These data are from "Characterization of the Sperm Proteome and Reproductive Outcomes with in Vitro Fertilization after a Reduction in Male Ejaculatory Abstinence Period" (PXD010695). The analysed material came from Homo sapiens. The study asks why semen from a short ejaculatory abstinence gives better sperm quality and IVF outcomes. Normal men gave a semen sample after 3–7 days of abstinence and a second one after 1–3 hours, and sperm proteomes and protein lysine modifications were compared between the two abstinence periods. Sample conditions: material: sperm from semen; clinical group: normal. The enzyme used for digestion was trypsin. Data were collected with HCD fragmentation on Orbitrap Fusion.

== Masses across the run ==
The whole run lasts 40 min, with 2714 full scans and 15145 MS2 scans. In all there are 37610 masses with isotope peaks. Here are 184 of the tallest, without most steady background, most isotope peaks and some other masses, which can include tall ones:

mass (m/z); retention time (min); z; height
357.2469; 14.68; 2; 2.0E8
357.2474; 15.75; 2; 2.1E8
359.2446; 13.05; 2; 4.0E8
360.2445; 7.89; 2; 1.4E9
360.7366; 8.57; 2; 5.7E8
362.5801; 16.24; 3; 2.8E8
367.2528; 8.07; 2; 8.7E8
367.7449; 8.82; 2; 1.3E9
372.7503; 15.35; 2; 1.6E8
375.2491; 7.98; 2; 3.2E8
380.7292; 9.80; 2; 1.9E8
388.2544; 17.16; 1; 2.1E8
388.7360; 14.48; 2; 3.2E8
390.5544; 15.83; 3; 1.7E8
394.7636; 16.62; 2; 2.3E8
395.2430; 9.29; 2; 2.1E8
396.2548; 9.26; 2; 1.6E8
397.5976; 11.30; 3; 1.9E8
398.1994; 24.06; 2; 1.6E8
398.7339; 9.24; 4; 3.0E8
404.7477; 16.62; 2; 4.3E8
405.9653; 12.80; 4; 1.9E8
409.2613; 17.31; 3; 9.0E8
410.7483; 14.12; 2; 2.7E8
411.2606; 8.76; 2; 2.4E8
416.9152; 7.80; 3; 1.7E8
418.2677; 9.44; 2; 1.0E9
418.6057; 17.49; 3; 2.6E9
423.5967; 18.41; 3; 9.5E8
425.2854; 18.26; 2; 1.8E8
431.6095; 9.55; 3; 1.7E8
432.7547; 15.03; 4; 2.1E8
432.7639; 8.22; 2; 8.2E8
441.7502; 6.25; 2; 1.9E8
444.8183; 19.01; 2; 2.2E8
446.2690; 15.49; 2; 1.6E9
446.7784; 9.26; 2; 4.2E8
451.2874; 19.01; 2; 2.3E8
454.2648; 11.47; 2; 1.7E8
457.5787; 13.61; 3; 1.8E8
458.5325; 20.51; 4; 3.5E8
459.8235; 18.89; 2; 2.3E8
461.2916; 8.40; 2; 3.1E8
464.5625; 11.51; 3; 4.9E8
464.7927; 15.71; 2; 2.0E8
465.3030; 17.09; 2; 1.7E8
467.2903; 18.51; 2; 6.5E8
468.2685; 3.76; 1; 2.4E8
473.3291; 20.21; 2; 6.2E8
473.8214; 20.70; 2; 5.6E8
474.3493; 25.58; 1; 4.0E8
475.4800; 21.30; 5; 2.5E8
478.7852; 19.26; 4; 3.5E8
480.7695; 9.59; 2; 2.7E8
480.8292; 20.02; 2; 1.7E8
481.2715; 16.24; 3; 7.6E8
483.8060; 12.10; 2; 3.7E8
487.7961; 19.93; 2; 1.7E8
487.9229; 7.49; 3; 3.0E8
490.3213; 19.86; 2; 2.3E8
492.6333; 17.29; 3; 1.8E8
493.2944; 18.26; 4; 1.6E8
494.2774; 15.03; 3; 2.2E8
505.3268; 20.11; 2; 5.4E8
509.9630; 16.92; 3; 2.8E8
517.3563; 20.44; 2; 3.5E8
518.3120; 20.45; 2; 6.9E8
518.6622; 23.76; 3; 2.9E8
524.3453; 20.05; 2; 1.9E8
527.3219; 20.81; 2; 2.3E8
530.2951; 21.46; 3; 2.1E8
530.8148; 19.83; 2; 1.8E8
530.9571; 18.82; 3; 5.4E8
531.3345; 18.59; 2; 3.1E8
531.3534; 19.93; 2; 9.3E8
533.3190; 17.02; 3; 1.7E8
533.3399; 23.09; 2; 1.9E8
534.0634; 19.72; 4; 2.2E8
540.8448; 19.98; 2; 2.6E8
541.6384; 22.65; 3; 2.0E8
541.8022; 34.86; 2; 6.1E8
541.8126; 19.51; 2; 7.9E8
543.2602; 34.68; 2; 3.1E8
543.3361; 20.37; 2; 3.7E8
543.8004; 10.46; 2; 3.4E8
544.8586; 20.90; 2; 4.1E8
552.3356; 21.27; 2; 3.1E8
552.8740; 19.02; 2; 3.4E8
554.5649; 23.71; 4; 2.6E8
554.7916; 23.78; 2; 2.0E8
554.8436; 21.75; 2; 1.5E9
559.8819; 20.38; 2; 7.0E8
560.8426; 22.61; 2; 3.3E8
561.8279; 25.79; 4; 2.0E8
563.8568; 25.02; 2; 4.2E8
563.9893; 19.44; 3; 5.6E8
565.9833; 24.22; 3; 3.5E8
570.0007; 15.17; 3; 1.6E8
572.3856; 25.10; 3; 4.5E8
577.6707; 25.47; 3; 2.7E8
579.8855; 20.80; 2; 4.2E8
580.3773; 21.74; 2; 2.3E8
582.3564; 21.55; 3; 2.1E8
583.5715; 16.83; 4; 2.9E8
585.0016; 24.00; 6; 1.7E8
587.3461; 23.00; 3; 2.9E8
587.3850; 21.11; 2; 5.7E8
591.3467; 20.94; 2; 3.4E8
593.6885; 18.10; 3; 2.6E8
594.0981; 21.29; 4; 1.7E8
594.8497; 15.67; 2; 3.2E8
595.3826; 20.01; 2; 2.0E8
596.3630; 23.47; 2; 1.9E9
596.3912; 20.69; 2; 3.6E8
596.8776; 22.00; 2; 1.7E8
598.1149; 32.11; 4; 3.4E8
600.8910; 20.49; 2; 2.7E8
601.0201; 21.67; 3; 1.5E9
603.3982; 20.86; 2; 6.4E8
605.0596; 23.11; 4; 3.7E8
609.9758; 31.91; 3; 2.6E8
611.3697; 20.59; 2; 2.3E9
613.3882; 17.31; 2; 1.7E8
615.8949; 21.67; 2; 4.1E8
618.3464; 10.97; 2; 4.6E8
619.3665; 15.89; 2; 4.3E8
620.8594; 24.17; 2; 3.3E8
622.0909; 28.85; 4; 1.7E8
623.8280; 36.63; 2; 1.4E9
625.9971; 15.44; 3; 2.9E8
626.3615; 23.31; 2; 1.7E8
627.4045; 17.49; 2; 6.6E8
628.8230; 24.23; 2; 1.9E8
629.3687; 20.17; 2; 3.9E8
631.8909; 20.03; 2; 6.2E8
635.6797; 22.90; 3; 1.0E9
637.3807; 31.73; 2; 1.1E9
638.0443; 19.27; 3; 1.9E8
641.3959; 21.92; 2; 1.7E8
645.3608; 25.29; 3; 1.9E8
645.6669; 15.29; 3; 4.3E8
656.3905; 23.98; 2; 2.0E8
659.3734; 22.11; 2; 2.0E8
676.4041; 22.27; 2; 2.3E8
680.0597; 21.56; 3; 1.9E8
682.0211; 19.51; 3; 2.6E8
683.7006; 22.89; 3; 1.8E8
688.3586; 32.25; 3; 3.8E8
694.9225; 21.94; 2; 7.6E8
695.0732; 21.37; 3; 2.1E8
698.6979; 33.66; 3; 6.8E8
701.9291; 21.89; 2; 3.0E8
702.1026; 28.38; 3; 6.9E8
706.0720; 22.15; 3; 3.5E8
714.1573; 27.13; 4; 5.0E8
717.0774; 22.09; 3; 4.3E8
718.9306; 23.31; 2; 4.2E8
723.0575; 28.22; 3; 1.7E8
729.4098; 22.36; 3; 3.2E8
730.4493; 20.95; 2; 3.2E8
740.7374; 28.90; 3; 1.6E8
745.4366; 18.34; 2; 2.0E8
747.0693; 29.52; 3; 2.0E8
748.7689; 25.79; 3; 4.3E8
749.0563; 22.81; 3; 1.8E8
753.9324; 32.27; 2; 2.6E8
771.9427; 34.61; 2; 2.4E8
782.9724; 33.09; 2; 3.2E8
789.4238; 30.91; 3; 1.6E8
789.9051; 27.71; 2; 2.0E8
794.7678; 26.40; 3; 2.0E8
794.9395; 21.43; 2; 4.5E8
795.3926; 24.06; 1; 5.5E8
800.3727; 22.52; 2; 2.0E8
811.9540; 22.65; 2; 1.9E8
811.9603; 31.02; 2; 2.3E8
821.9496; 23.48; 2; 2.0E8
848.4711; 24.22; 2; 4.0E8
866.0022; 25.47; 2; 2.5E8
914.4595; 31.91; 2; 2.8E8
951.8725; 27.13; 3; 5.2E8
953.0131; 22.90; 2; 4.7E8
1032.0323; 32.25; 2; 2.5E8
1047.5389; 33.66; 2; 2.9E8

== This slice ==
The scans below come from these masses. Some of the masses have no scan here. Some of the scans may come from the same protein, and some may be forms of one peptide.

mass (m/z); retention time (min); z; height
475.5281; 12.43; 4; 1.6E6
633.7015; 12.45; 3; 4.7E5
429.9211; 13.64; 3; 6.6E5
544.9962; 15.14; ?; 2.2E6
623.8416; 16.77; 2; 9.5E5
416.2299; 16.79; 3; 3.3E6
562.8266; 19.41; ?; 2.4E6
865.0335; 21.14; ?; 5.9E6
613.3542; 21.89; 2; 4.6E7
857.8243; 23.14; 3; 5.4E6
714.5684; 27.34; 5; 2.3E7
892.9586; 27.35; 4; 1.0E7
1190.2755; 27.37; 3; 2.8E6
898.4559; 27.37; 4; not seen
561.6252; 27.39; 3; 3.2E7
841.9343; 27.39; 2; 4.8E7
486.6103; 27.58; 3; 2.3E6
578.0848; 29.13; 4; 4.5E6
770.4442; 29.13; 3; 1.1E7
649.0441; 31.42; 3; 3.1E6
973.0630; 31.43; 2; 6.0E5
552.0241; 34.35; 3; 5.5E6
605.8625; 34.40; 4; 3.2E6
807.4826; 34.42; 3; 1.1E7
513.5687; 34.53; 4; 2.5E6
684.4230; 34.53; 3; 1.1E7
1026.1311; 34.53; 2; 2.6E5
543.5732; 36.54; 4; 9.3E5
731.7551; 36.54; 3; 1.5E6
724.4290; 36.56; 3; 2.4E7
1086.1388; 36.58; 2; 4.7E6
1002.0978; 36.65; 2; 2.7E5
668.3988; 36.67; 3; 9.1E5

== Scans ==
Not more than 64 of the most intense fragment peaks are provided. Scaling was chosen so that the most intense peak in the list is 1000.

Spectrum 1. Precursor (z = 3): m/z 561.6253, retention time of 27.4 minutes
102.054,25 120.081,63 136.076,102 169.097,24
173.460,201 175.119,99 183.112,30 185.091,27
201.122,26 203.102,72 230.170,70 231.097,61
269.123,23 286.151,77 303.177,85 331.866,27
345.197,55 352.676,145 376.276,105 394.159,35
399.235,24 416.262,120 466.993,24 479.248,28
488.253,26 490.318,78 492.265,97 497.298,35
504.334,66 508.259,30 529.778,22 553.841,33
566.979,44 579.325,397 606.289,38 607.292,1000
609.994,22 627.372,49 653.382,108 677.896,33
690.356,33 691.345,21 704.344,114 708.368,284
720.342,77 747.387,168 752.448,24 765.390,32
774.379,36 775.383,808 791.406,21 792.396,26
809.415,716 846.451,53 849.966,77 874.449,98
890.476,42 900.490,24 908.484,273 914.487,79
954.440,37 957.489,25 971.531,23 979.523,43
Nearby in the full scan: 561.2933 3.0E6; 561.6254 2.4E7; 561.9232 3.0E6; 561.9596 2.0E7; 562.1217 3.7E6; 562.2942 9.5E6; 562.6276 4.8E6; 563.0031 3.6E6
Best hit: (tmt)-DFDPAVTEYIQR
Estimated confidence: 99%
Source protein: Fructose-1,6-bisphosphatase 1 (FBP1, P09467)
Ion assignments:
- y1, 175.119
- y2, 303.177
- y3, 416.262
- y4, 579.325
- y5, 708.368
- y6, 809.415
- y7, 908.484
- y8, 979.523
- b1, 345.197
- b2, 492.265
- b3, 607.292
- b4, 704.344
- b5, 775.383
- b6, 874.449
- y2-NH3, 286.151
- y3-NH3, 399.235
- y5-H2O, 690.356
- y5-NH3, 691.345
- y6-H2O, 791.406
- y6-NH3, 792.396
- y7-H2O, 890.476
- b7-H2O, 957.489
- a5, 747.387
- a6, 846.451
- internal PA, 169.097
- internal VT-H2O, 183.112
- internal VT, 201.122
- internal TE-CO, 203.102
- internal TE, 231.097
- internal TEY, 394.159
- imm. E, 102.054
- imm. F, 120.081
- imm. Y, 136.076
- cleaved tag, 230.170

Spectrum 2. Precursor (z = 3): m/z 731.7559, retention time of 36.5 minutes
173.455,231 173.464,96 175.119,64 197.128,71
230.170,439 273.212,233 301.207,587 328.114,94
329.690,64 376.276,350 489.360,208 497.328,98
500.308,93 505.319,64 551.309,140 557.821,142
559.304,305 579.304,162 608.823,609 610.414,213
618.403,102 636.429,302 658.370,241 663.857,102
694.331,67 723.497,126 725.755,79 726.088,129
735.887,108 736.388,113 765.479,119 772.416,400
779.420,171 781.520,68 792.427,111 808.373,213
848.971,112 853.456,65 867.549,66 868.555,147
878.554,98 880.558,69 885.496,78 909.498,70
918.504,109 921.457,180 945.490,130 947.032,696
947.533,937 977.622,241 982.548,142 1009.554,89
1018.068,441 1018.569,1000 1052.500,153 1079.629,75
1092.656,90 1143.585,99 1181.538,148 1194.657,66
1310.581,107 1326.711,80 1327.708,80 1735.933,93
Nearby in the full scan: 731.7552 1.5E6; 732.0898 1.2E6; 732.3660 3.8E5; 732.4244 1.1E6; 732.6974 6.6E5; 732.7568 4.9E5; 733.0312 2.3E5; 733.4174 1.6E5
Best hit: no confident match

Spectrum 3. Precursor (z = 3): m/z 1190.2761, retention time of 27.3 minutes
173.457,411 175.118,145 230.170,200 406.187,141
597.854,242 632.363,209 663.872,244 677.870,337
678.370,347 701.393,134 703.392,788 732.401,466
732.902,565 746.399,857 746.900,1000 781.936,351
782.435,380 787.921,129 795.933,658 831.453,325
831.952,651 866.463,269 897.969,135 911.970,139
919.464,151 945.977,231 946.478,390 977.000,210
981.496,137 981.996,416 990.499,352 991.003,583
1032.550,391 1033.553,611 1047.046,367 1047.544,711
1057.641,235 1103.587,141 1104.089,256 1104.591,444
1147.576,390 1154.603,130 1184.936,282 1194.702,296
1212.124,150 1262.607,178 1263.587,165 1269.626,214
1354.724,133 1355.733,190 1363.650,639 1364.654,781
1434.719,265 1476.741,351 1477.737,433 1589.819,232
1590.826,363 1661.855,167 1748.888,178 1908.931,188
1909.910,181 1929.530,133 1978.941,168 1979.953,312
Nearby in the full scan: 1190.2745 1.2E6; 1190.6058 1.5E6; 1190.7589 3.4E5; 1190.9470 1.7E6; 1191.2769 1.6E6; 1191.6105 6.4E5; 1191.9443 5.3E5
Best hit: (tmt)-LK(tmt)ENNHC(cam)HVAC(cam)SALITDDLTDAIIC(cam)AR
Estimated confidence: 99%
Source protein: Lysozyme-like protein 1 (LYZL1, Q6UWQ5)
Ion assignments:
- y1, 175.118
- y3, 406.187
- y5, 632.363
- y6, 703.392
- y8, 919.464
- y9, 1032.550
- y10, 1147.576
- y11, 1262.607
- y12, 1363.650
- y13, 1476.741
- y14, 1589.819
- y18, 1978.941
- b5, 1057.641
- b6, 1194.702
- b6++, 597.854
- b7, 1354.724
- b7++, 677.870
- b8++, 746.399
- b9++, 795.933
- b10++, 831.453
- b13++, 990.499
- b14++, 1047.046
- b15++, 1103.587
- b12-H2O++, 945.977
- b12-NH3++, 946.478
- b13-H2O++, 981.496
- b13-NH3++, 981.996
- cleaved tag, 230.170
- b7++ isotope, 678.370
- b8++ isotope, 746.900
- b13++ isotope, 991.003
- b14++ isotope, 1047.544
- b15++ isotope, 1104.089
- b15++ 2nd isotope, 1104.591
- b7 isotope, 1355.733
- y12 isotope, 1364.654
- y13 isotope, 1477.737
- y14 isotope, 1590.826
- y18 isotope, 1979.953

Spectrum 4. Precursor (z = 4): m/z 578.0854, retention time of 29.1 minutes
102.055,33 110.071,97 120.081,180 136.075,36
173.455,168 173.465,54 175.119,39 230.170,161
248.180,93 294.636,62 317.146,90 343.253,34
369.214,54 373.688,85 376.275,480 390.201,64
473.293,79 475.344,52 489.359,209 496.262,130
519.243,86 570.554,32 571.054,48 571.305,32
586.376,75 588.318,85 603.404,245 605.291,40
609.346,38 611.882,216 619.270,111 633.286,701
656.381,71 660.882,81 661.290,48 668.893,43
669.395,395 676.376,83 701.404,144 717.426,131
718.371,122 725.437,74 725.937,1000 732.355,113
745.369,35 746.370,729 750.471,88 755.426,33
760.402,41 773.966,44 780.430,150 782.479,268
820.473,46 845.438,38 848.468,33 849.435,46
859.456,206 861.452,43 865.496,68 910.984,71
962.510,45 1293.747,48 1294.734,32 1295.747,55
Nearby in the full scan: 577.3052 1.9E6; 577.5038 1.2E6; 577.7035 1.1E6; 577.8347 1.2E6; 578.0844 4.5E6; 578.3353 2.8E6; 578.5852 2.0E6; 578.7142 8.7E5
Best hit: (tmt)-C(cam)ENLLLDK(tmt)DFNIK(tmt)
Estimated confidence: 99%
Source protein: Testis-specific serine/threonine-protein kinase 2 (TSSK2, Q96PF2)
Ion assignments:
- y1, 376.275
- y2, 489.359
- y3, 603.404
- y4, 750.471
- y5, 865.496
- y6++, 611.882
- y7++, 669.395
- y8++, 725.937
- y9++, 782.479
- b1, 390.201
- b2, 519.243
- b3, 633.286
- b4, 746.370
- b5, 859.456
- b9++, 780.430
- b11++, 910.984
- y3-NH3, 586.376
- y5-NH3, 848.468
- y7-NH3++, 660.882
- y8-NH3++, 717.426
- y9-NH3++, 773.966
- a3, 605.291
- a4, 718.371
- internal DK(tmt), 473.293
- internal DK(tmt)D, 588.318
- internal LDK(tmt)D, 701.404
- imm. E, 102.055
- imm. F, 120.081
- cleaved tag, 230.170

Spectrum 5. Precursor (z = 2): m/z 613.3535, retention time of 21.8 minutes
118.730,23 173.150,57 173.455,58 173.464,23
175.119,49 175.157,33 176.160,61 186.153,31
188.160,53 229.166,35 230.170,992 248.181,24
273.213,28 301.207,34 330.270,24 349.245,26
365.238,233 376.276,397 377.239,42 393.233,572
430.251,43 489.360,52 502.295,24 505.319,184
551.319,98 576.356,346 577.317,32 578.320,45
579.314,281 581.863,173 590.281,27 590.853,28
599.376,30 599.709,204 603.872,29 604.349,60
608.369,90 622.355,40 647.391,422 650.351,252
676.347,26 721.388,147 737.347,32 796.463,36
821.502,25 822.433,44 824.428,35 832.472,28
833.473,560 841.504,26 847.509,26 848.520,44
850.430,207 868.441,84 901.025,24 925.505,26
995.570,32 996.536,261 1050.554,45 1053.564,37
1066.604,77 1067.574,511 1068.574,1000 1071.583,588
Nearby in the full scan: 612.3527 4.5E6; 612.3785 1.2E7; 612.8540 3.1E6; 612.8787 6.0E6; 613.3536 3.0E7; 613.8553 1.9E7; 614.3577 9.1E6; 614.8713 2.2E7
Best hit: (tmt)-AFMAAQ(deam)K(tmt)
Estimated confidence: 98%
Source protein: Epithelial splicing regulatory protein 1 (ESRP1, Q6NXG1)
Ion assignments:
- y1, 376.276
- y2, 505.319
- y3, 576.356
- y4, 647.391
- y6, 925.505
- b1, 301.207
- b3, 579.314
- b4, 650.351
- b5, 721.388
- b6, 850.430
- a1, 273.213
- a3, 551.319
- a4, 622.355
- a6, 822.433
- prec-H2O++, 604.349
- cleaved tag, 230.170

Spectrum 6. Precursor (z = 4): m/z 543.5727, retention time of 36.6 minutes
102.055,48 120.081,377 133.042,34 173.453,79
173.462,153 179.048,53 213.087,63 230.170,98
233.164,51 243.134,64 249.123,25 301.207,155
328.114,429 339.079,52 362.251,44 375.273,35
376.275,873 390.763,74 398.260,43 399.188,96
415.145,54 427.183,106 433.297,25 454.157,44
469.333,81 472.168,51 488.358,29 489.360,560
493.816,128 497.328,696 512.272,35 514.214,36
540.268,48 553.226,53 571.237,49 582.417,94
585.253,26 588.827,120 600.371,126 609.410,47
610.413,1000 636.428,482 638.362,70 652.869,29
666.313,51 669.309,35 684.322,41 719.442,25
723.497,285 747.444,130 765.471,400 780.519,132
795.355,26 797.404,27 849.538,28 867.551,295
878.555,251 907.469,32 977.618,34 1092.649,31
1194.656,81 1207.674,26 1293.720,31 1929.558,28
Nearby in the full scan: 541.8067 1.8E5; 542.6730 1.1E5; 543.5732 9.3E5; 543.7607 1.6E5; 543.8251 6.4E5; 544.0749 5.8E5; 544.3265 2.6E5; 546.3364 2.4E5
Best hit: (tmt)-APVILGSPDDVLEFLK(tmt)
Estimated confidence: 99%
Source protein: Fructose-1,6-bisphosphatase 1 (FBP1, P09467)
Ion assignments:
- y1, 376.275
- y2, 489.360
- y3, 636.428
- y4, 765.471
- y5, 878.555
- y6, 977.618
- y7, 1092.649
- y8, 1207.674
- y9++, 652.869
- b1, 301.207
- b2, 398.260
- b3, 497.328
- b4, 610.413
- b5, 723.497
- b6, 780.519
- b7, 867.551
- b10, 1194.656
- b11, 1293.720
- b7-H2O, 849.538
- a3, 469.333
- a4, 582.417
- internal PD, 213.087
- internal LE, 243.134
- internal PDD, 328.114
- internal SPDD, 415.145
- internal PDDV, 427.183
- internal PDDVL, 540.268
- internal PDDVLE, 669.309
- imm. E, 102.055
- imm. F, 120.081
- cleaved tag, 230.170

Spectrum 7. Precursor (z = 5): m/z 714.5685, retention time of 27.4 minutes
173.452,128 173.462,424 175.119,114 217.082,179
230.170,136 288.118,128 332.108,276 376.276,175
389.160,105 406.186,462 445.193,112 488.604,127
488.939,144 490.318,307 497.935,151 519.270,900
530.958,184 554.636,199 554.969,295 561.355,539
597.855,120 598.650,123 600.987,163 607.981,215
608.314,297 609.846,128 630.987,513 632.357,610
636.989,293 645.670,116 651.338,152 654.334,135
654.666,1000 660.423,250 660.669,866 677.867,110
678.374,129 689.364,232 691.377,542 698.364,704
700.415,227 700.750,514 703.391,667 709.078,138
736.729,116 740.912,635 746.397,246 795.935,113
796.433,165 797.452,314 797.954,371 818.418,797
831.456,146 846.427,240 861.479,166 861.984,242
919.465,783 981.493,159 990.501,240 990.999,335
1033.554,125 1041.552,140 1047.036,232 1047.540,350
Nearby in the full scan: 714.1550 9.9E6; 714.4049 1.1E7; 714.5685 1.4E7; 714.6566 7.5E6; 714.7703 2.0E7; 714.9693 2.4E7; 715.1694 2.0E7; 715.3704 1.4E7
The same neutral mass as scan 3, at another charge and at about the same time. Shared peaks include that scan's b10++, b13++, b14++, y1, y3, y5, y6 and y8.
Best hit: (tmt)-LK(tmt)ENNHC(cam)HVAC(cam)SALITDDLTDAIIC(cam)AR
Estimated confidence: 99%
Source protein: Lysozyme-like protein 1 (LYZL1, Q6UWQ5)
Ion assignments:
- y1, 175.119
- y3, 406.186
- y4, 519.270
- y5, 632.357
- y6, 703.391
- y7, 818.418
- y8, 919.465
- b6++, 597.855
- b7++, 677.867
- b8++, 746.397
- b8+++, 497.935
- b9++, 795.935
- b9+++, 530.958
- b10++, 831.456
- b10+++, 554.636
- b11+++, 607.981
- b12+++, 636.989
- b13++, 990.501
- b13+++, 660.669
- b14++, 1047.036
- b14+++, 698.364
- b18+++, 846.427
- y3-NH3, 389.160
- b13-H2O++, 981.493
- internal TD, 217.082
- internal TDA, 288.118
- internal TDD, 332.108
- internal ITDD, 445.193
- cleaved tag, 230.170
- b10+++ isotope, 554.969
- b11+++ isotope, 608.314
- b7++ isotope, 678.374
- b9++ isotope, 796.433
- b13++ isotope, 990.999
- b14++ isotope, 1047.540

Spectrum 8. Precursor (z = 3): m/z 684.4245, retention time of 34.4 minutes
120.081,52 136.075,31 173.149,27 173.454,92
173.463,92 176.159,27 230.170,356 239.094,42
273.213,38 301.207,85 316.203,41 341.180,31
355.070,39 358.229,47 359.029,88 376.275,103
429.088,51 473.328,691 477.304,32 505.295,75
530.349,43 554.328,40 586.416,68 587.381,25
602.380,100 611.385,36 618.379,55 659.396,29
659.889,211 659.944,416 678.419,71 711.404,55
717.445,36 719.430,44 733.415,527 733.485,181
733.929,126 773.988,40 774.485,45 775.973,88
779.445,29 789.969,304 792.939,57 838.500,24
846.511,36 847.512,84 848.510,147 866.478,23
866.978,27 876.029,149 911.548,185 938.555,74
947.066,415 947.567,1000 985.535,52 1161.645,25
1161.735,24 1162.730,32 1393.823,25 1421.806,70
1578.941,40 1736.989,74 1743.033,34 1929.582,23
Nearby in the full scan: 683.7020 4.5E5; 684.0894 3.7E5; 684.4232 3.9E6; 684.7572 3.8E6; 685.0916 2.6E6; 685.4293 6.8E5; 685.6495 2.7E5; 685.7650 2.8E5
Best hit: (tmt)-AGFLDLK(tmt)DFLPK(tmt)
Estimated confidence: 99%
Source protein: Talin-1 (TLN1, Q9Y490)
Ion assignments:
- y1, 376.275
- y2, 473.328
- y3, 586.416
- y4, 733.485
- y5, 848.510
- y8++, 717.445
- y9++, 773.988
- y10++, 847.512
- y11++, 876.029
- b1, 301.207
- b2, 358.229
- b3, 505.295
- b4, 618.379
- b5, 733.415
- b7++, 602.380
- b8++, 659.889
- b10, 1578.941
- b10++, 789.969
- b11++, 838.500
- a1, 273.213
- a3, 477.304
- prec-H2O+++, 678.419
- imm. F, 120.081
- cleaved tag, 230.170
- y9++ isotope, 774.485

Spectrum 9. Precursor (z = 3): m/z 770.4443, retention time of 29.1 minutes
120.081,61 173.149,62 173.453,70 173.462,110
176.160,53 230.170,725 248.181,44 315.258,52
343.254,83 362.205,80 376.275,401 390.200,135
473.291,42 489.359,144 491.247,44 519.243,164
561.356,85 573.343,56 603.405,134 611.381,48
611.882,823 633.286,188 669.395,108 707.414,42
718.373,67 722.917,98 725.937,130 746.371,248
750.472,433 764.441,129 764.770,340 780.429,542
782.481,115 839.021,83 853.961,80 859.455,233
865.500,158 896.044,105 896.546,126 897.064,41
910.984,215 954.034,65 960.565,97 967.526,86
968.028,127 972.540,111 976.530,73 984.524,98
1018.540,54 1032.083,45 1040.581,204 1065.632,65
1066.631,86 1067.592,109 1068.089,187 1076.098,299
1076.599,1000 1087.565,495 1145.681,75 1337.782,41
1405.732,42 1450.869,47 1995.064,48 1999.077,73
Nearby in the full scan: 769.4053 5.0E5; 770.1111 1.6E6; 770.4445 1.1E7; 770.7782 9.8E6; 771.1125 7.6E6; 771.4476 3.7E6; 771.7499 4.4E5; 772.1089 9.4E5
Same neutral mass as scan 4, at another charge and at about the same time. Shared peaks include scan 4's y2, y3, y4, y5, y6++, y7++, y8++ and y9++.
Best hit: (tmt)-C(cam)ENLLLDK(tmt)DFNIK(tmt)
Estimated confidence: 99%
Source protein: Testis-specific serine/threonine-protein kinase 2 (TSSK2, Q96PF2)
Ion assignments:
- y1, 376.275
- y2, 489.359
- y3, 603.405
- y4, 750.472
- y5, 865.500
- y6++, 611.882
- y7, 1337.782
- y7++, 669.395
- y8, 1450.869
- y8++, 725.937
- y9++, 782.481
- y10++, 839.021
- y11++, 896.044
- y12++, 960.565
- b1, 390.200
- b2, 519.243
- b3, 633.286
- b4, 746.371
- b5, 859.455
- b6, 972.540
- b7, 1087.565
- b8++, 722.917
- b9++, 780.429
- b10++, 853.961
- b11++, 910.984
- b12++, 967.526
- a1, 362.205
- a2, 491.247
- a4, 718.373
- prec-H2O+++, 764.441
- prec-NH3+++, 764.770
- internal DK(tmt), 473.291
- imm. F, 120.081
- cleaved tag, 230.170
- y11++ isotope, 896.546
- b12++ isotope, 968.028

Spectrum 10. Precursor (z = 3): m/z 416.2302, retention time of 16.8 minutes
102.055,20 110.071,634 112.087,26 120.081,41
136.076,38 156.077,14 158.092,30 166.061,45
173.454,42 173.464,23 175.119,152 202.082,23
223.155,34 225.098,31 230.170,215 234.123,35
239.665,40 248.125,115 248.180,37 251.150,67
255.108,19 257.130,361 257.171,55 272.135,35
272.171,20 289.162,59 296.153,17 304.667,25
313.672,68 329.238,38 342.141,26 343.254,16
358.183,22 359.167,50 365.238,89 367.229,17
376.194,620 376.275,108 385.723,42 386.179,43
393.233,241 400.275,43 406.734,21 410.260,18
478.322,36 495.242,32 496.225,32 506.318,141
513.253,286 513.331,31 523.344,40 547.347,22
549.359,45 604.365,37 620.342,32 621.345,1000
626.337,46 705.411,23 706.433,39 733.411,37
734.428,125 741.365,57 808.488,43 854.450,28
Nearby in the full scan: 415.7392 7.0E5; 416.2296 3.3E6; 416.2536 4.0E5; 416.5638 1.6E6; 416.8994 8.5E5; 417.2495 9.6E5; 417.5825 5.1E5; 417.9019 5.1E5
Best hit: (tmt)-YIDLHSNR
Estimated confidence: 99%
Source protein: Leucine-rich repeat and coiled-coil domain-containing protein 1 (LRRCC1, Q9C099)
Ion assignments:
- y1, 175.119
- y2, 289.162
- y3, 376.194
- y4, 513.253
- y4++, 257.130
- y5, 626.337
- y5++, 313.672
- y6, 741.365
- y7, 854.450
- b1, 393.233
- b2, 506.318
- b3, 621.345
- b4, 734.428
- y1-NH3, 158.092
- y2-NH3, 272.135
- y3-H2O, 358.183
- y3-NH3, 359.167
- y4-H2O, 495.242
- y4-NH3, 496.225
- y4-H2O++, 248.125
- y5-H2O++, 304.667
- a1, 365.238
- a2, 478.322
- a4, 706.433
- internal SN, 202.082
- internal LH-CO, 223.155
- internal HS, 225.098
- internal LH, 251.150
- imm. H, 110.071
- imm. R-NH3, 112.087
- imm. Y, 136.076
- cleaved tag, 230.170

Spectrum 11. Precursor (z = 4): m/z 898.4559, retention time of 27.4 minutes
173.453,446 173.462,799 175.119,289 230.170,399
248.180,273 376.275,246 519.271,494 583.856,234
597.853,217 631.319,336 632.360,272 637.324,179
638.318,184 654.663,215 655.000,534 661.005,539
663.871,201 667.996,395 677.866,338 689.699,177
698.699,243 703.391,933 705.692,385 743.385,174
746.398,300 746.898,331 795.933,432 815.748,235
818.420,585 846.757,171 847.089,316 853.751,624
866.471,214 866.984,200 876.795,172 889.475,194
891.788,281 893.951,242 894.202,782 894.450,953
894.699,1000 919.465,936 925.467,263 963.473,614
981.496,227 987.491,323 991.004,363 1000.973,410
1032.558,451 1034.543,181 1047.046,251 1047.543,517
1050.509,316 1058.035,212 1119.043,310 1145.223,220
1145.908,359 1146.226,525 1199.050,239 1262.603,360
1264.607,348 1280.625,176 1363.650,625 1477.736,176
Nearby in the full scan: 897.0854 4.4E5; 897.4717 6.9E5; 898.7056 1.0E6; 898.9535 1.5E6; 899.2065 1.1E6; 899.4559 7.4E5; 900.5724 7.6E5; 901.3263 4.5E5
Best hit: no confident match

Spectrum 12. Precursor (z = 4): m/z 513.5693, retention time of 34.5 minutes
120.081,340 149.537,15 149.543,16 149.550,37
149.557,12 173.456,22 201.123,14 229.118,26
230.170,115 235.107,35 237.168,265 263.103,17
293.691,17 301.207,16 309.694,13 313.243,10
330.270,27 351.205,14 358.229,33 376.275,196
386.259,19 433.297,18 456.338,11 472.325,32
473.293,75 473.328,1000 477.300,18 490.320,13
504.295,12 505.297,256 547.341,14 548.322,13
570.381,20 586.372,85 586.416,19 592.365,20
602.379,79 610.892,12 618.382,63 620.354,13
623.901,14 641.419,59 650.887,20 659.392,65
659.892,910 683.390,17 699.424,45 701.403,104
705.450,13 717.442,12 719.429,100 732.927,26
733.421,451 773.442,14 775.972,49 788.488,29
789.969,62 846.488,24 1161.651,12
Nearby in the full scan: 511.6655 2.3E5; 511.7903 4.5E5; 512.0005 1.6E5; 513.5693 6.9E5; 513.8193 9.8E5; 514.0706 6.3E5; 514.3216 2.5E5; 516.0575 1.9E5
Same neutral mass as scan 8, at another charge and at about the same time. Recurring here: that scan's b4, b7++, b8++, b10++, y1, y2, y3 and y8++.
Best hit: (tmt)-AGFLDLK(tmt)DFLPK(tmt)
Estimated confidence: 99%
Source protein: Talin-1 (TLN1, Q9Y490)
Ion assignments:
- y1, 376.275
- y2, 473.328
- y2++, 237.168
- y3, 586.416
- y8++, 717.442
- b1, 301.207
- b2, 358.229
- b3, 505.297
- b4, 618.382
- b6, 846.488
- b7++, 602.379
- b8++, 659.892
- b10++, 789.969
- b8-H2O++, 650.887
- a3, 477.300
- internal LD-CO, 201.123
- internal LD, 229.118
- internal DF-CO, 235.107
- internal DF, 263.103
- internal K(tmt)D, 473.293
- internal DLK(tmt), 586.372
- internal DLK(tmt)D, 701.403
- imm. F, 120.081
- cleaved tag, 230.170

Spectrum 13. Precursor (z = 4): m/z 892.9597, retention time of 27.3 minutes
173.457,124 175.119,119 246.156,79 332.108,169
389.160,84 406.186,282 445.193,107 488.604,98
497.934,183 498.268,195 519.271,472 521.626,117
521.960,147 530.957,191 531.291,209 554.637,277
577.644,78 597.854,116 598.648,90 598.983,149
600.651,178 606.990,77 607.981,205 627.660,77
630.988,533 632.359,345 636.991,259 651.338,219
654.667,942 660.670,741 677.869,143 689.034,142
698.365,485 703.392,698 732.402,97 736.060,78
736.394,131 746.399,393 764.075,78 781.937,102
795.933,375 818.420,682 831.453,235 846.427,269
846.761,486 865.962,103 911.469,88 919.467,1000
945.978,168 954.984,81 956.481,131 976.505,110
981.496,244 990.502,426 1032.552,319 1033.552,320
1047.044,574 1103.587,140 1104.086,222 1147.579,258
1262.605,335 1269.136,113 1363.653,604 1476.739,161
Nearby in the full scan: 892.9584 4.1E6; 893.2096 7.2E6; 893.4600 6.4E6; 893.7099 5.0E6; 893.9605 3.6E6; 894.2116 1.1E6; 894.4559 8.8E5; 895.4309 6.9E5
The same neutral mass as scan 3, in a different charge state and at about the same time. The peaks in common include scan 3's y5, y6, y8, y9, y10, y11, y12 and y13.
Best hit: (tmt)-LK(tmt)ENNHC(cam)HVAC(cam)SALITDDLTDAIIC(cam)AR
Estimated confidence: 99%
Source protein: Lysozyme-like protein 1 (LYZL1, Q6UWQ5)
Ion assignments:
- y1, 175.119
- y2, 246.156
- y3, 406.186
- y4, 519.271
- y5, 632.359
- y6, 703.392
- y7, 818.420
- y8, 919.467
- y9, 1032.552
- y10, 1147.579
- y11, 1262.605
- y12, 1363.653
- y13, 1476.739
- b6++, 597.854
- b7++, 677.869
- b8++, 746.399
- b8+++, 497.934
- b9++, 795.933
- b9+++, 530.957
- b10++, 831.453
- b10+++, 554.637
- b11++, 911.469
- b11+++, 607.981
- b12++, 954.984
- b12+++, 636.991
- b13++, 990.502
- b13+++, 660.670
- b14++, 1047.044
- b14+++, 698.365
- b15++, 1103.587
- b15+++, 736.060
- b18++, 1269.136
- b18+++, 846.427
- y3-NH3, 389.160
- b12-H2O++, 945.978
- b13-H2O++, 981.496
- internal TDD, 332.108
- internal ITDD, 445.193
- b8+++ isotope, 498.268
- b9+++ isotope, 531.291
- b15+++ isotope, 736.394
- b18+++ isotope, 846.761
- y9 isotope, 1033.552
- b15++ isotope, 1104.086

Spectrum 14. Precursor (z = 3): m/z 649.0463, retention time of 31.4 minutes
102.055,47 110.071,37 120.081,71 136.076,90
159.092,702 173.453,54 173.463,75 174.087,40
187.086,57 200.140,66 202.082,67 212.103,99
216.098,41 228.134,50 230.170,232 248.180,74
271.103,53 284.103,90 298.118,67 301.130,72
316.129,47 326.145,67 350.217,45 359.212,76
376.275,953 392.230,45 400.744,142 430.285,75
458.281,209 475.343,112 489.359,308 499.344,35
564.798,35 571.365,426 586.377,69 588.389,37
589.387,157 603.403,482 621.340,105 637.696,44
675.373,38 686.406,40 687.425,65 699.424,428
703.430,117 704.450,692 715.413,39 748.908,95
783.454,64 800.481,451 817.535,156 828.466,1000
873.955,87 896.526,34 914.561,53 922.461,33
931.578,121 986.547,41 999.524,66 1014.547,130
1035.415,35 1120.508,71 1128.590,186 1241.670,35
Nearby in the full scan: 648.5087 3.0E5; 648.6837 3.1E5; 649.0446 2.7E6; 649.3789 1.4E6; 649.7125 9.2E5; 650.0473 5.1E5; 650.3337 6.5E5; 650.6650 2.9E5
Best hit: (tmt)-EVIQEWNLTNIK(tmt)
Estimated confidence: 99%
Source protein: Talin-1 (TLN1, Q9Y490)
Ion assignments:
- y1, 376.275
- y2, 489.359
- y3, 603.403
- y4, 704.450
- y5, 817.535
- y6, 931.578
- b1, 359.212
- b2, 458.281
- b3, 571.365
- b4, 699.424
- b5, 828.466
- b6, 1014.547
- b7, 1128.590
- b8, 1241.670
- y3-NH3, 586.377
- y4-NH3, 687.425
- a2, 430.285
- a6, 986.547
- internal NL-CO, 200.140
- internal TN, 216.098
- internal NL, 228.134
- internal EW-H2O, 298.118
- internal WN, 301.130
- internal EW, 316.129
- imm. E, 102.055
- imm. W, 159.092
- cleaved tag, 230.170

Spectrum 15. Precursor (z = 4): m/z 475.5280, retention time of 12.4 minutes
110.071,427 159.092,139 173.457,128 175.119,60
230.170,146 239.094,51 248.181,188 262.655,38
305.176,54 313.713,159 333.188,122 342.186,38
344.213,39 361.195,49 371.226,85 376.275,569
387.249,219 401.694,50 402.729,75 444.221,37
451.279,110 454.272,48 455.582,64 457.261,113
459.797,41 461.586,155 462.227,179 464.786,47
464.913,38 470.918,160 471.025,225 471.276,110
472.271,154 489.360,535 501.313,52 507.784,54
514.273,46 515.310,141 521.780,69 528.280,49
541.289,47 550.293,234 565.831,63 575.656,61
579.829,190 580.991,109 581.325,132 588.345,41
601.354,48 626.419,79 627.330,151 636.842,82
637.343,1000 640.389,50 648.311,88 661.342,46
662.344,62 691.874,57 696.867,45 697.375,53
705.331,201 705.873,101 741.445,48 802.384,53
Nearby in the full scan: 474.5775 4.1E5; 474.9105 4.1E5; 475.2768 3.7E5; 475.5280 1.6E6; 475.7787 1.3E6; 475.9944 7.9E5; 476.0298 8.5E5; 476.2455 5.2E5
Best hit: (tmt)-AK(tmt)DQQEDHLK(tmt)
Estimated confidence: 99%
Source protein: Leucine-rich repeat and coiled-coil domain-containing protein 1 (LRRCC1, Q9C099)
Ion assignments:
- y1, 376.275
- y2, 489.360
- y3, 626.419
- y3++, 313.713
- y4, 741.445
- y4++, 371.226
- b3++, 387.249
- b4++, 451.279
- b5++, 515.310
- b6++, 579.829
- b7++, 637.343
- b8++, 705.873
- b8+++, 470.918
- b8-H2O++, 696.867
- prec-H2O++++, 471.025
- prec-NH3++++, 471.276
- internal K(tmt)DQ, 601.354
- imm. H, 110.071
- cleaved tag, 230.170
- b8-H2O++ isotope, 697.375

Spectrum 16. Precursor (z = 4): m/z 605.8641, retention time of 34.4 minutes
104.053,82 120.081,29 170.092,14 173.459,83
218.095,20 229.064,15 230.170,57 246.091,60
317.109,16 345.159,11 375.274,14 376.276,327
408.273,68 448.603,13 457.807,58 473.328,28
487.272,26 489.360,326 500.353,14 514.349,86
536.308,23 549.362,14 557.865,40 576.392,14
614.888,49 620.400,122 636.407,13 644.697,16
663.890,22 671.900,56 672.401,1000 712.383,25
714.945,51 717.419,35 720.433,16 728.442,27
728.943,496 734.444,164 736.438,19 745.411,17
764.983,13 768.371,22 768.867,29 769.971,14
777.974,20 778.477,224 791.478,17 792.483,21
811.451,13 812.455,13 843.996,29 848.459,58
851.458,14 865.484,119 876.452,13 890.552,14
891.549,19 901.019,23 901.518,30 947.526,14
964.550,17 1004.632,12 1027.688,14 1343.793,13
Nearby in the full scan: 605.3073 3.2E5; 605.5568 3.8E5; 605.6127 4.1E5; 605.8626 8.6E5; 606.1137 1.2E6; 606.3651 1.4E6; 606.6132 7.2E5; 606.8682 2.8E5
Best hit: (tmt)-K(tmt)LDVLSNDLVMNMLK(tmt)
Estimated confidence: 99%
Source protein: Fructose-1,6-bisphosphatase 1 (FBP1, P09467)
Ion assignments:
- y1, 376.276
- y2, 489.360
- y3, 620.400
- y4, 734.444
- y5, 865.484
- y6, 964.550
- b3++, 408.273
- b4++, 457.807
- b5, 1027.688
- b5++, 514.349
- b6++, 557.865
- b7++, 614.888
- b8, 1343.793
- b8++, 672.401
- b9++, 728.943
- b10++, 778.477
- b11++, 843.996
- b12++, 901.019
- y4-NH3, 717.419
- y5-NH3, 848.459
- y6-NH3, 947.526
- b8-NH3++, 663.890
- b9-NH3++, 720.433
- b10-NH3++, 769.971
- internal MN-CO, 218.095
- internal MN, 246.091
- internal SND, 317.109
- internal VMN, 345.159
- imm. M, 104.053
- cleaved tag, 230.170
- b12++ isotope, 901.518

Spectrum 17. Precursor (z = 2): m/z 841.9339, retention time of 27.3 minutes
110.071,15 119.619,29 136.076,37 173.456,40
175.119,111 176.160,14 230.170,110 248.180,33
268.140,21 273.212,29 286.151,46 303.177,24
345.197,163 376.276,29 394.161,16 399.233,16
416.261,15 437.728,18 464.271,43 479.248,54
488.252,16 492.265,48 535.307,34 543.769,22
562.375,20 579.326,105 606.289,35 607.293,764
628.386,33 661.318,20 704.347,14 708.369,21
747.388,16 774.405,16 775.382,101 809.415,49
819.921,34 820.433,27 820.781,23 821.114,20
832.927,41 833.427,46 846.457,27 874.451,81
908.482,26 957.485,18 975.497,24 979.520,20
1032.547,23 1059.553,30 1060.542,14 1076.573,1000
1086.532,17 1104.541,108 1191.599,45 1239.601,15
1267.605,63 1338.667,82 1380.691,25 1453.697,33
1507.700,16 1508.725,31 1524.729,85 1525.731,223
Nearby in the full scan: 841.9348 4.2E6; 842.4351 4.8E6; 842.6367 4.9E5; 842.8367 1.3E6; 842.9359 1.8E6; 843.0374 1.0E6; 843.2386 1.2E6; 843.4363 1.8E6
Same neutral mass as scan 1, in a different charge state and at about the same time. The peaks in common include that scan's y1, y2, y3, y4, y5, y6, y7 and y8.
Best hit: (tmt)-DFDPAVTEYIQR
Estimated confidence: 99%
Source protein: Fructose-1,6-bisphosphatase 1 (FBP1, P09467)
Ion assignments:
- y1, 175.119
- y2, 303.177
- y3, 416.261
- y4, 579.326
- y5, 708.369
- y6, 809.415
- y7, 908.482
- y8, 979.520
- y9, 1076.573
- y10, 1191.599
- y11, 1338.667
- b1, 345.197
- b2, 492.265
- b3, 607.293
- b4, 704.347
- b5, 775.382
- b6, 874.451
- b7, 975.497
- b8, 1104.541
- b9, 1267.605
- b10, 1380.691
- y2-NH3, 286.151
- y3-NH3, 399.233
- y9-NH3, 1059.553
- y11-NH3++, 661.318
- b7-H2O, 957.485
- b8-H2O, 1086.532
- a2, 464.271
- a5, 747.388
- a6, 846.457
- a9, 1239.601
- prec-H2O++, 832.927
- prec-NH3++, 833.427
- internal TEY, 394.161
- imm. Y, 136.076
- cleaved tag, 230.170

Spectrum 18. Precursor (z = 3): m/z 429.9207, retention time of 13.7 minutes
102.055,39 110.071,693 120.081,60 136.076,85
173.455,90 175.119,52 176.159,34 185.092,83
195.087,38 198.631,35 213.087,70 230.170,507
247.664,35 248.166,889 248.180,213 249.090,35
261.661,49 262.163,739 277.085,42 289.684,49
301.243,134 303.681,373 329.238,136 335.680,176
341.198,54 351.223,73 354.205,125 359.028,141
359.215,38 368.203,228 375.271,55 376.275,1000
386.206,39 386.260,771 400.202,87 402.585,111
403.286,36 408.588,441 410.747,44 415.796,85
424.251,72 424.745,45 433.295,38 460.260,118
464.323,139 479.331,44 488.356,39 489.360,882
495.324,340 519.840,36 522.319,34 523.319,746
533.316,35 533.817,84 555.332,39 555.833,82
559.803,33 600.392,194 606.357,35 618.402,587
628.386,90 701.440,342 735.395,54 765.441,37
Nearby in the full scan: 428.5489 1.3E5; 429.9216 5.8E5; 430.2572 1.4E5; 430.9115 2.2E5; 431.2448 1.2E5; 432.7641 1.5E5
Best hit: (tmt)-VGHM(ox)ELK(tmt)
Estimated confidence: 99%
Source protein: Dedicator of cytokinesis protein 5 (DOCK5, Q9H7D0)
Ion assignments:
- y1, 376.275
- y2, 489.360
- y3, 618.402
- y4, 765.441
- b1, 329.238
- b2, 386.260
- b3, 523.319
- b3++, 262.163
- b4++, 335.680
- b5++, 400.202
- y3-H2O, 600.392
- y4-CH4SO, 701.440
- b4-CH4SO, 606.357
- b5-CH4SO, 735.395
- a1, 301.243
- a3, 495.324
- prec-CH4SO+++, 408.588
- internal GH, 195.087
- internal M(ox)E-CO, 249.090
- internal M(ox)E, 277.085
- imm. E, 102.055
- imm. H, 110.071
- cleaved tag, 230.170

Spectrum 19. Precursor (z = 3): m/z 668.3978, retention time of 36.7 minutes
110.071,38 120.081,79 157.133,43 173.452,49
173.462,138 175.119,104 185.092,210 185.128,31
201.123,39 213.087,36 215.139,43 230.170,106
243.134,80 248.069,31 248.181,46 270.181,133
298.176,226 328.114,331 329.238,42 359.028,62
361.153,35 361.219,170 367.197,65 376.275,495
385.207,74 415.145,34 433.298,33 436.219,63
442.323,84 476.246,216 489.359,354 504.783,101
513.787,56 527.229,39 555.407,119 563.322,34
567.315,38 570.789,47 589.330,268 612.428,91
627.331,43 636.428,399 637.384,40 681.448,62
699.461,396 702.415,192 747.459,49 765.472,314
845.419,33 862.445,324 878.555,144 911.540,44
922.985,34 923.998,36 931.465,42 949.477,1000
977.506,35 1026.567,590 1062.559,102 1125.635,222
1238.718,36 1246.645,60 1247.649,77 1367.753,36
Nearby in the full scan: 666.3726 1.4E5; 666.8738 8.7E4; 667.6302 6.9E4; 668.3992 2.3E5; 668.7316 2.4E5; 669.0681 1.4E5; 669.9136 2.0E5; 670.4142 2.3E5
Compared with scan 6, this peptide measures about 168.09 Da lighter. Recurring here: scan 6's y1, y2, y3, y4 and y5. Moved by the same mass: that scan's b3 to 329.238 (b1 here), b4 to 442.323 (b2 here), b5 to 555.407 (b3 here), b6 to 612.428 (b4 here), b7 to 699.461 (b5 here).
Best hit: (tmt)-VILGSPDDVLEFLK(tmt)
Estimated confidence: 99%
Source protein: Fructose-1,6-bisphosphatase 1 (FBP1, P09467)
Ion assignments:
- y1, 376.275
- y2, 489.359
- y3, 636.428
- y4, 765.472
- y5, 878.555
- b1, 329.238
- b2, 442.323
- b3, 555.407
- b4, 612.428
- b5, 699.461
- b7, 911.540
- b8, 1026.567
- b9, 1125.635
- b10, 1238.718
- b11, 1367.753
- y4-H2O, 747.459
- b5-H2O, 681.448
- internal SP, 185.092
- internal PD, 213.087
- internal LE-CO, 215.139
- internal LE, 243.134
- internal PDD, 328.114
- internal SPDD, 415.145
- imm. F, 120.081
- cleaved tag, 230.170

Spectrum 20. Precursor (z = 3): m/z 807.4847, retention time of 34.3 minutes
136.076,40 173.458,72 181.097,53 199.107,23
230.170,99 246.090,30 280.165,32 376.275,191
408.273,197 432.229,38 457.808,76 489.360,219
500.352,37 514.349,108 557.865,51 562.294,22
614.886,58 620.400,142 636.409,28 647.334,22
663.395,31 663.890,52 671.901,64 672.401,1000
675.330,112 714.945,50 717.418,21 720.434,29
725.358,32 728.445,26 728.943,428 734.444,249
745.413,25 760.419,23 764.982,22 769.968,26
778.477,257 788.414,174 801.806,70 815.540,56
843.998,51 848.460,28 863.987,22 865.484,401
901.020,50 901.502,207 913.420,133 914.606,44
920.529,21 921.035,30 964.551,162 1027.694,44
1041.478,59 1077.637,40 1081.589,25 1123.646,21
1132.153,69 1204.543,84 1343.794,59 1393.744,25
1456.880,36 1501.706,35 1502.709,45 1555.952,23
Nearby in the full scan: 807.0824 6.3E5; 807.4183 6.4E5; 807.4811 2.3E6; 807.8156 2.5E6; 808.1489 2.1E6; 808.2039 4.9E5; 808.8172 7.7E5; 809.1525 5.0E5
The same neutral mass as scan 16, at another charge and at about the same time. Shared peaks include that scan's b11++, b12++, y1, y2, y3, y4, y5 and y6.
Best hit: (tmt)-K(tmt)LDVLSNDLVMNMLK(tmt)
Estimated confidence: 90%
Source protein: Fructose-1,6-bisphosphatase 1 (FBP1, P09467)
Ion assignments:
- y1, 376.275
- y2, 489.360
- y3, 620.400
- y4, 734.444
- y5, 865.484
- y6, 964.551
- y7, 1077.637
- y10, 1393.744
- b3, 815.540
- b3++, 408.273
- b4, 914.606
- b4++, 457.808
- b5, 1027.694
- b5++, 514.349
- b6++, 557.865
- b7++, 614.886
- b8, 1343.794
- b8++, 672.401
- b9, 1456.880
- b9++, 728.943
- b10, 1555.952
- b10++, 778.477
- b11++, 843.998
- b12++, 901.020
- y4-NH3, 717.418
- y5-NH3, 848.460
- b8-H2O++, 663.395
- b8-NH3++, 663.890
- b9-NH3++, 720.434
- b10-NH3++, 769.968
- prec-NH3+++, 801.806
- internal MN, 246.090
- cleaved tag, 230.170

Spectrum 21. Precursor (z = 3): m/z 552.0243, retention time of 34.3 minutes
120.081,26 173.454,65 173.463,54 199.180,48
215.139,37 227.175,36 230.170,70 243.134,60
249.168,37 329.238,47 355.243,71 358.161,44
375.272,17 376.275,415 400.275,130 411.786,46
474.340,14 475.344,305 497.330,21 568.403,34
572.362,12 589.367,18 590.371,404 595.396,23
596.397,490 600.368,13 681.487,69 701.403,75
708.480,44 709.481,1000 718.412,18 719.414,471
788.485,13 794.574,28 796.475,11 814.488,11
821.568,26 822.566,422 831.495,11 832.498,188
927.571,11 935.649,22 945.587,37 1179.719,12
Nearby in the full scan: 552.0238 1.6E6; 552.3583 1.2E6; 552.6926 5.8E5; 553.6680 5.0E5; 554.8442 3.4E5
Best hit: unknown

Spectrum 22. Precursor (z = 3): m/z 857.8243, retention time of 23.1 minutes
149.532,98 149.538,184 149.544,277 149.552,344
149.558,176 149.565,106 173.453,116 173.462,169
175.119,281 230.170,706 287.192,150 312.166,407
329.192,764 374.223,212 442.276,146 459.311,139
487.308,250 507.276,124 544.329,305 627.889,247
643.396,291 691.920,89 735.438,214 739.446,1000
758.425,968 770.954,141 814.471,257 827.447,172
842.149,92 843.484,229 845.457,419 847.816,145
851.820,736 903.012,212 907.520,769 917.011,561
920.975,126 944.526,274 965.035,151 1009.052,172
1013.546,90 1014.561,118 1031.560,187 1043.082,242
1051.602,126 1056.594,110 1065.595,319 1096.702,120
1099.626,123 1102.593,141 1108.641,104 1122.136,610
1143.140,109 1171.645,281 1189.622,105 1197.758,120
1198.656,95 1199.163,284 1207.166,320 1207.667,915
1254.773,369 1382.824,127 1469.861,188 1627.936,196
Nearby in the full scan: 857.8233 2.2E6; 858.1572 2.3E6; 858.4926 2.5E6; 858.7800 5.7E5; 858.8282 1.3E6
Best hit: (tmt)-GSLGVDSVSASQGTK(tmt)PSLLPGR
Estimated confidence: 99%
Source protein: EF-hand domain-containing family member B (EFHB, Q8N7U6)
Ion assignments:
- y1, 175.119
- y3, 329.192
- y4, 442.276
- y7, 739.446
- y8, 1096.702
- y9, 1197.758
- y10, 1254.773
- y10++, 627.889
- y11, 1382.824
- y11++, 691.920
- y12, 1469.861
- y12++, 735.438
- y13++, 770.954
- y14, 1627.936
- y14++, 814.471
- y16++, 907.520
- y17++, 965.035
- y18++, 1014.561
- y19++, 1043.082
- y20++, 1099.626
- y21++, 1143.140
- b1, 287.192
- b2, 374.223
- b3, 487.308
- b4, 544.329
- b5, 643.396
- b6, 758.425
- b7, 845.457
- b8, 944.526
- b9, 1031.560
- b10, 1102.593
- b11, 1189.622
- b15++, 917.011
- b17++, 1009.052
- b18++, 1065.595
- b19++, 1122.136
- b21++, 1199.163
- y3-NH3, 312.166
- b7-H2O, 827.447
- b9-H2O, 1013.546
- b18-H2O++, 1056.594
- a3, 459.311
- prec-H2O+++, 851.820
- cleaved tag, 230.170

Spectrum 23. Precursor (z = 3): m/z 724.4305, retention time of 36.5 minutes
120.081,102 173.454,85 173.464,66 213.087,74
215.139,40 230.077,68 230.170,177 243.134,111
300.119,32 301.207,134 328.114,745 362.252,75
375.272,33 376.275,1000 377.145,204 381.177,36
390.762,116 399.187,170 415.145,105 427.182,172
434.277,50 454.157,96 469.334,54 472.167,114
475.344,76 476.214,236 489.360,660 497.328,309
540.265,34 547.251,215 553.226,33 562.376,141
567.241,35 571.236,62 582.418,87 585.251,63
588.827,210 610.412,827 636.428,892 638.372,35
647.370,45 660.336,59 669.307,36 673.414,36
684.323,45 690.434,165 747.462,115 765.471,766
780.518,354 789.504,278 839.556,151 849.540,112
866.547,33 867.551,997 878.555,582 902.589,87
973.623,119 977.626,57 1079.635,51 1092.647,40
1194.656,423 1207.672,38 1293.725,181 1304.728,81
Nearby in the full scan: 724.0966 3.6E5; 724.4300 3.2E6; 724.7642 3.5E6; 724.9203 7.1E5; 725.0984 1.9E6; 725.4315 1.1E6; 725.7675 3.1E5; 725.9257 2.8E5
Same neutral mass as scan 6, in a different charge state and at about the same time. Recurring here: scan 6's y1, y2, y3, y4, y5, y6, y7 and y8.
Best hit: (tmt)-APVILGSPDDVLEFLK(tmt)
Estimated confidence: 99%
Source protein: Fructose-1,6-bisphosphatase 1 (FBP1, P09467)
Ion assignments:
- y1, 376.275
- y2, 489.360
- y3, 636.428
- y4, 765.471
- y5, 878.555
- y6, 977.626
- y7, 1092.647
- y8, 1207.672
- y9, 1304.728
- b1, 301.207
- b3, 497.328
- b4, 610.412
- b6, 780.518
- b7, 867.551
- b9, 1079.635
- b10, 1194.656
- b11, 1293.725
- y4-H2O, 747.462
- b7-H2O, 849.540
- a3, 469.334
- a4, 582.418
- a7, 839.556
- internal PD, 213.087
- internal LE-CO, 215.139
- internal LE, 243.134
- internal SPD, 300.119
- internal PDD, 328.114
- internal SPDD, 415.145
- internal PDDV, 427.182
- internal PDDVL, 540.265
- internal PDDVLE, 669.307
- imm. F, 120.081
- cleaved tag, 230.170

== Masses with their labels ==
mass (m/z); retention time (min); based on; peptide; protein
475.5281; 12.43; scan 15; (tmt)-AK(tmt)DQQEDHLK(tmt); LRRCC1
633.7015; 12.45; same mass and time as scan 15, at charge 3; (tmt)-AK(tmt)DQQEDHLK(tmt); LRRCC1
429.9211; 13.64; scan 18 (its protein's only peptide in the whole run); (tmt)-VGHM(ox)ELK(tmt); DOCK5 (rests on one peptide)
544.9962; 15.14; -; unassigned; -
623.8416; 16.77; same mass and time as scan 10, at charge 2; (tmt)-YIDLHSNR; LRRCC1
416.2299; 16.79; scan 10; (tmt)-YIDLHSNR; LRRCC1
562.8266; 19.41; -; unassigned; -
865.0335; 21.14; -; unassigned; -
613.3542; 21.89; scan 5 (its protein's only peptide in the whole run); (tmt)-AFMAAQ(deam)K(tmt); ESRP1 (rests on one peptide)
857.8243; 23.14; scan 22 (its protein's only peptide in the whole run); (tmt)-GSLGVDSVSASQGTK(tmt)PSLLPGR; EFHB (rests on one peptide)
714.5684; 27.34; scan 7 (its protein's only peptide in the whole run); (tmt)-LK(tmt)ENNHC(cam)HVAC(cam)SALITDDLTDAIIC(cam)AR; LYZL1 (rests on one peptide)
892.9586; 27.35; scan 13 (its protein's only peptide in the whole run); (tmt)-LK(tmt)ENNHC(cam)HVAC(cam)SALITDDLTDAIIC(cam)AR; LYZL1 (rests on one peptide)
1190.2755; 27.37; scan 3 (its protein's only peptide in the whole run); (tmt)-LK(tmt)ENNHC(cam)HVAC(cam)SALITDDLTDAIIC(cam)AR; LYZL1 (rests on one peptide)
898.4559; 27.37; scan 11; unassigned; -
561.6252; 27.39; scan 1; (tmt)-DFDPAVTEYIQR; FBP1
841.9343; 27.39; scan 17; (tmt)-DFDPAVTEYIQR; FBP1
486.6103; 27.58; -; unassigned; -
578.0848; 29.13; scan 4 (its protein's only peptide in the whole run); (tmt)-C(cam)ENLLLDK(tmt)DFNIK(tmt); TSSK2 (rests on one peptide)
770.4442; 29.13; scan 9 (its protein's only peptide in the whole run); (tmt)-C(cam)ENLLLDK(tmt)DFNIK(tmt); TSSK2 (rests on one peptide)
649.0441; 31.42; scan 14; (tmt)-EVIQEWNLTNIK(tmt); TLN1
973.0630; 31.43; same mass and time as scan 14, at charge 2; (tmt)-EVIQEWNLTNIK(tmt); TLN1
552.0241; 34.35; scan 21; unassigned; -
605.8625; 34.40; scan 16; (tmt)-K(tmt)LDVLSNDLVMNMLK(tmt); FBP1
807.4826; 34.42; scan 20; (tmt)-K(tmt)LDVLSNDLVMNMLK(tmt); FBP1
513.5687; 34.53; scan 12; (tmt)-AGFLDLK(tmt)DFLPK(tmt); TLN1
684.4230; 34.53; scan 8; (tmt)-AGFLDLK(tmt)DFLPK(tmt); TLN1
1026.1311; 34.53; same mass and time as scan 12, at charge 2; (tmt)-AGFLDLK(tmt)DFLPK(tmt); TLN1
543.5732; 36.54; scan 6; (tmt)-APVILGSPDDVLEFLK(tmt); FBP1
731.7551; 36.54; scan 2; unassigned; -
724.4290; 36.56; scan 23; (tmt)-APVILGSPDDVLEFLK(tmt); FBP1
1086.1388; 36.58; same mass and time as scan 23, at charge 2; (tmt)-APVILGSPDDVLEFLK(tmt); FBP1
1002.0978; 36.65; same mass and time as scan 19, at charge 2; (tmt)-VILGSPDDVLEFLK(tmt); FBP1
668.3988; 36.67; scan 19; (tmt)-VILGSPDDVLEFLK(tmt); FBP1

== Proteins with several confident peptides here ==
- Scans 1, 6, 16, 17, 19, 20 and 23: 4 peptides of Fructose-1,6-bisphosphatase 1 (FBP1, P09467). These scans cover residues 73-87, 219-230 and 315-330 of its 338 residues.
- Scans 8, 12 and 14: 2 peptides of Talin-1 (TLN1, Q9Y490). These scans cover residues 257-268 and 346-357 of its 2541 residues.
- Scans 10 and 15: 2 peptides of Leucine-rich repeat and coiled-coil domain-containing protein 1 (LRRCC1, Q9C099). These scans cover residues 139-146 and 510-519 of its 1032 residues.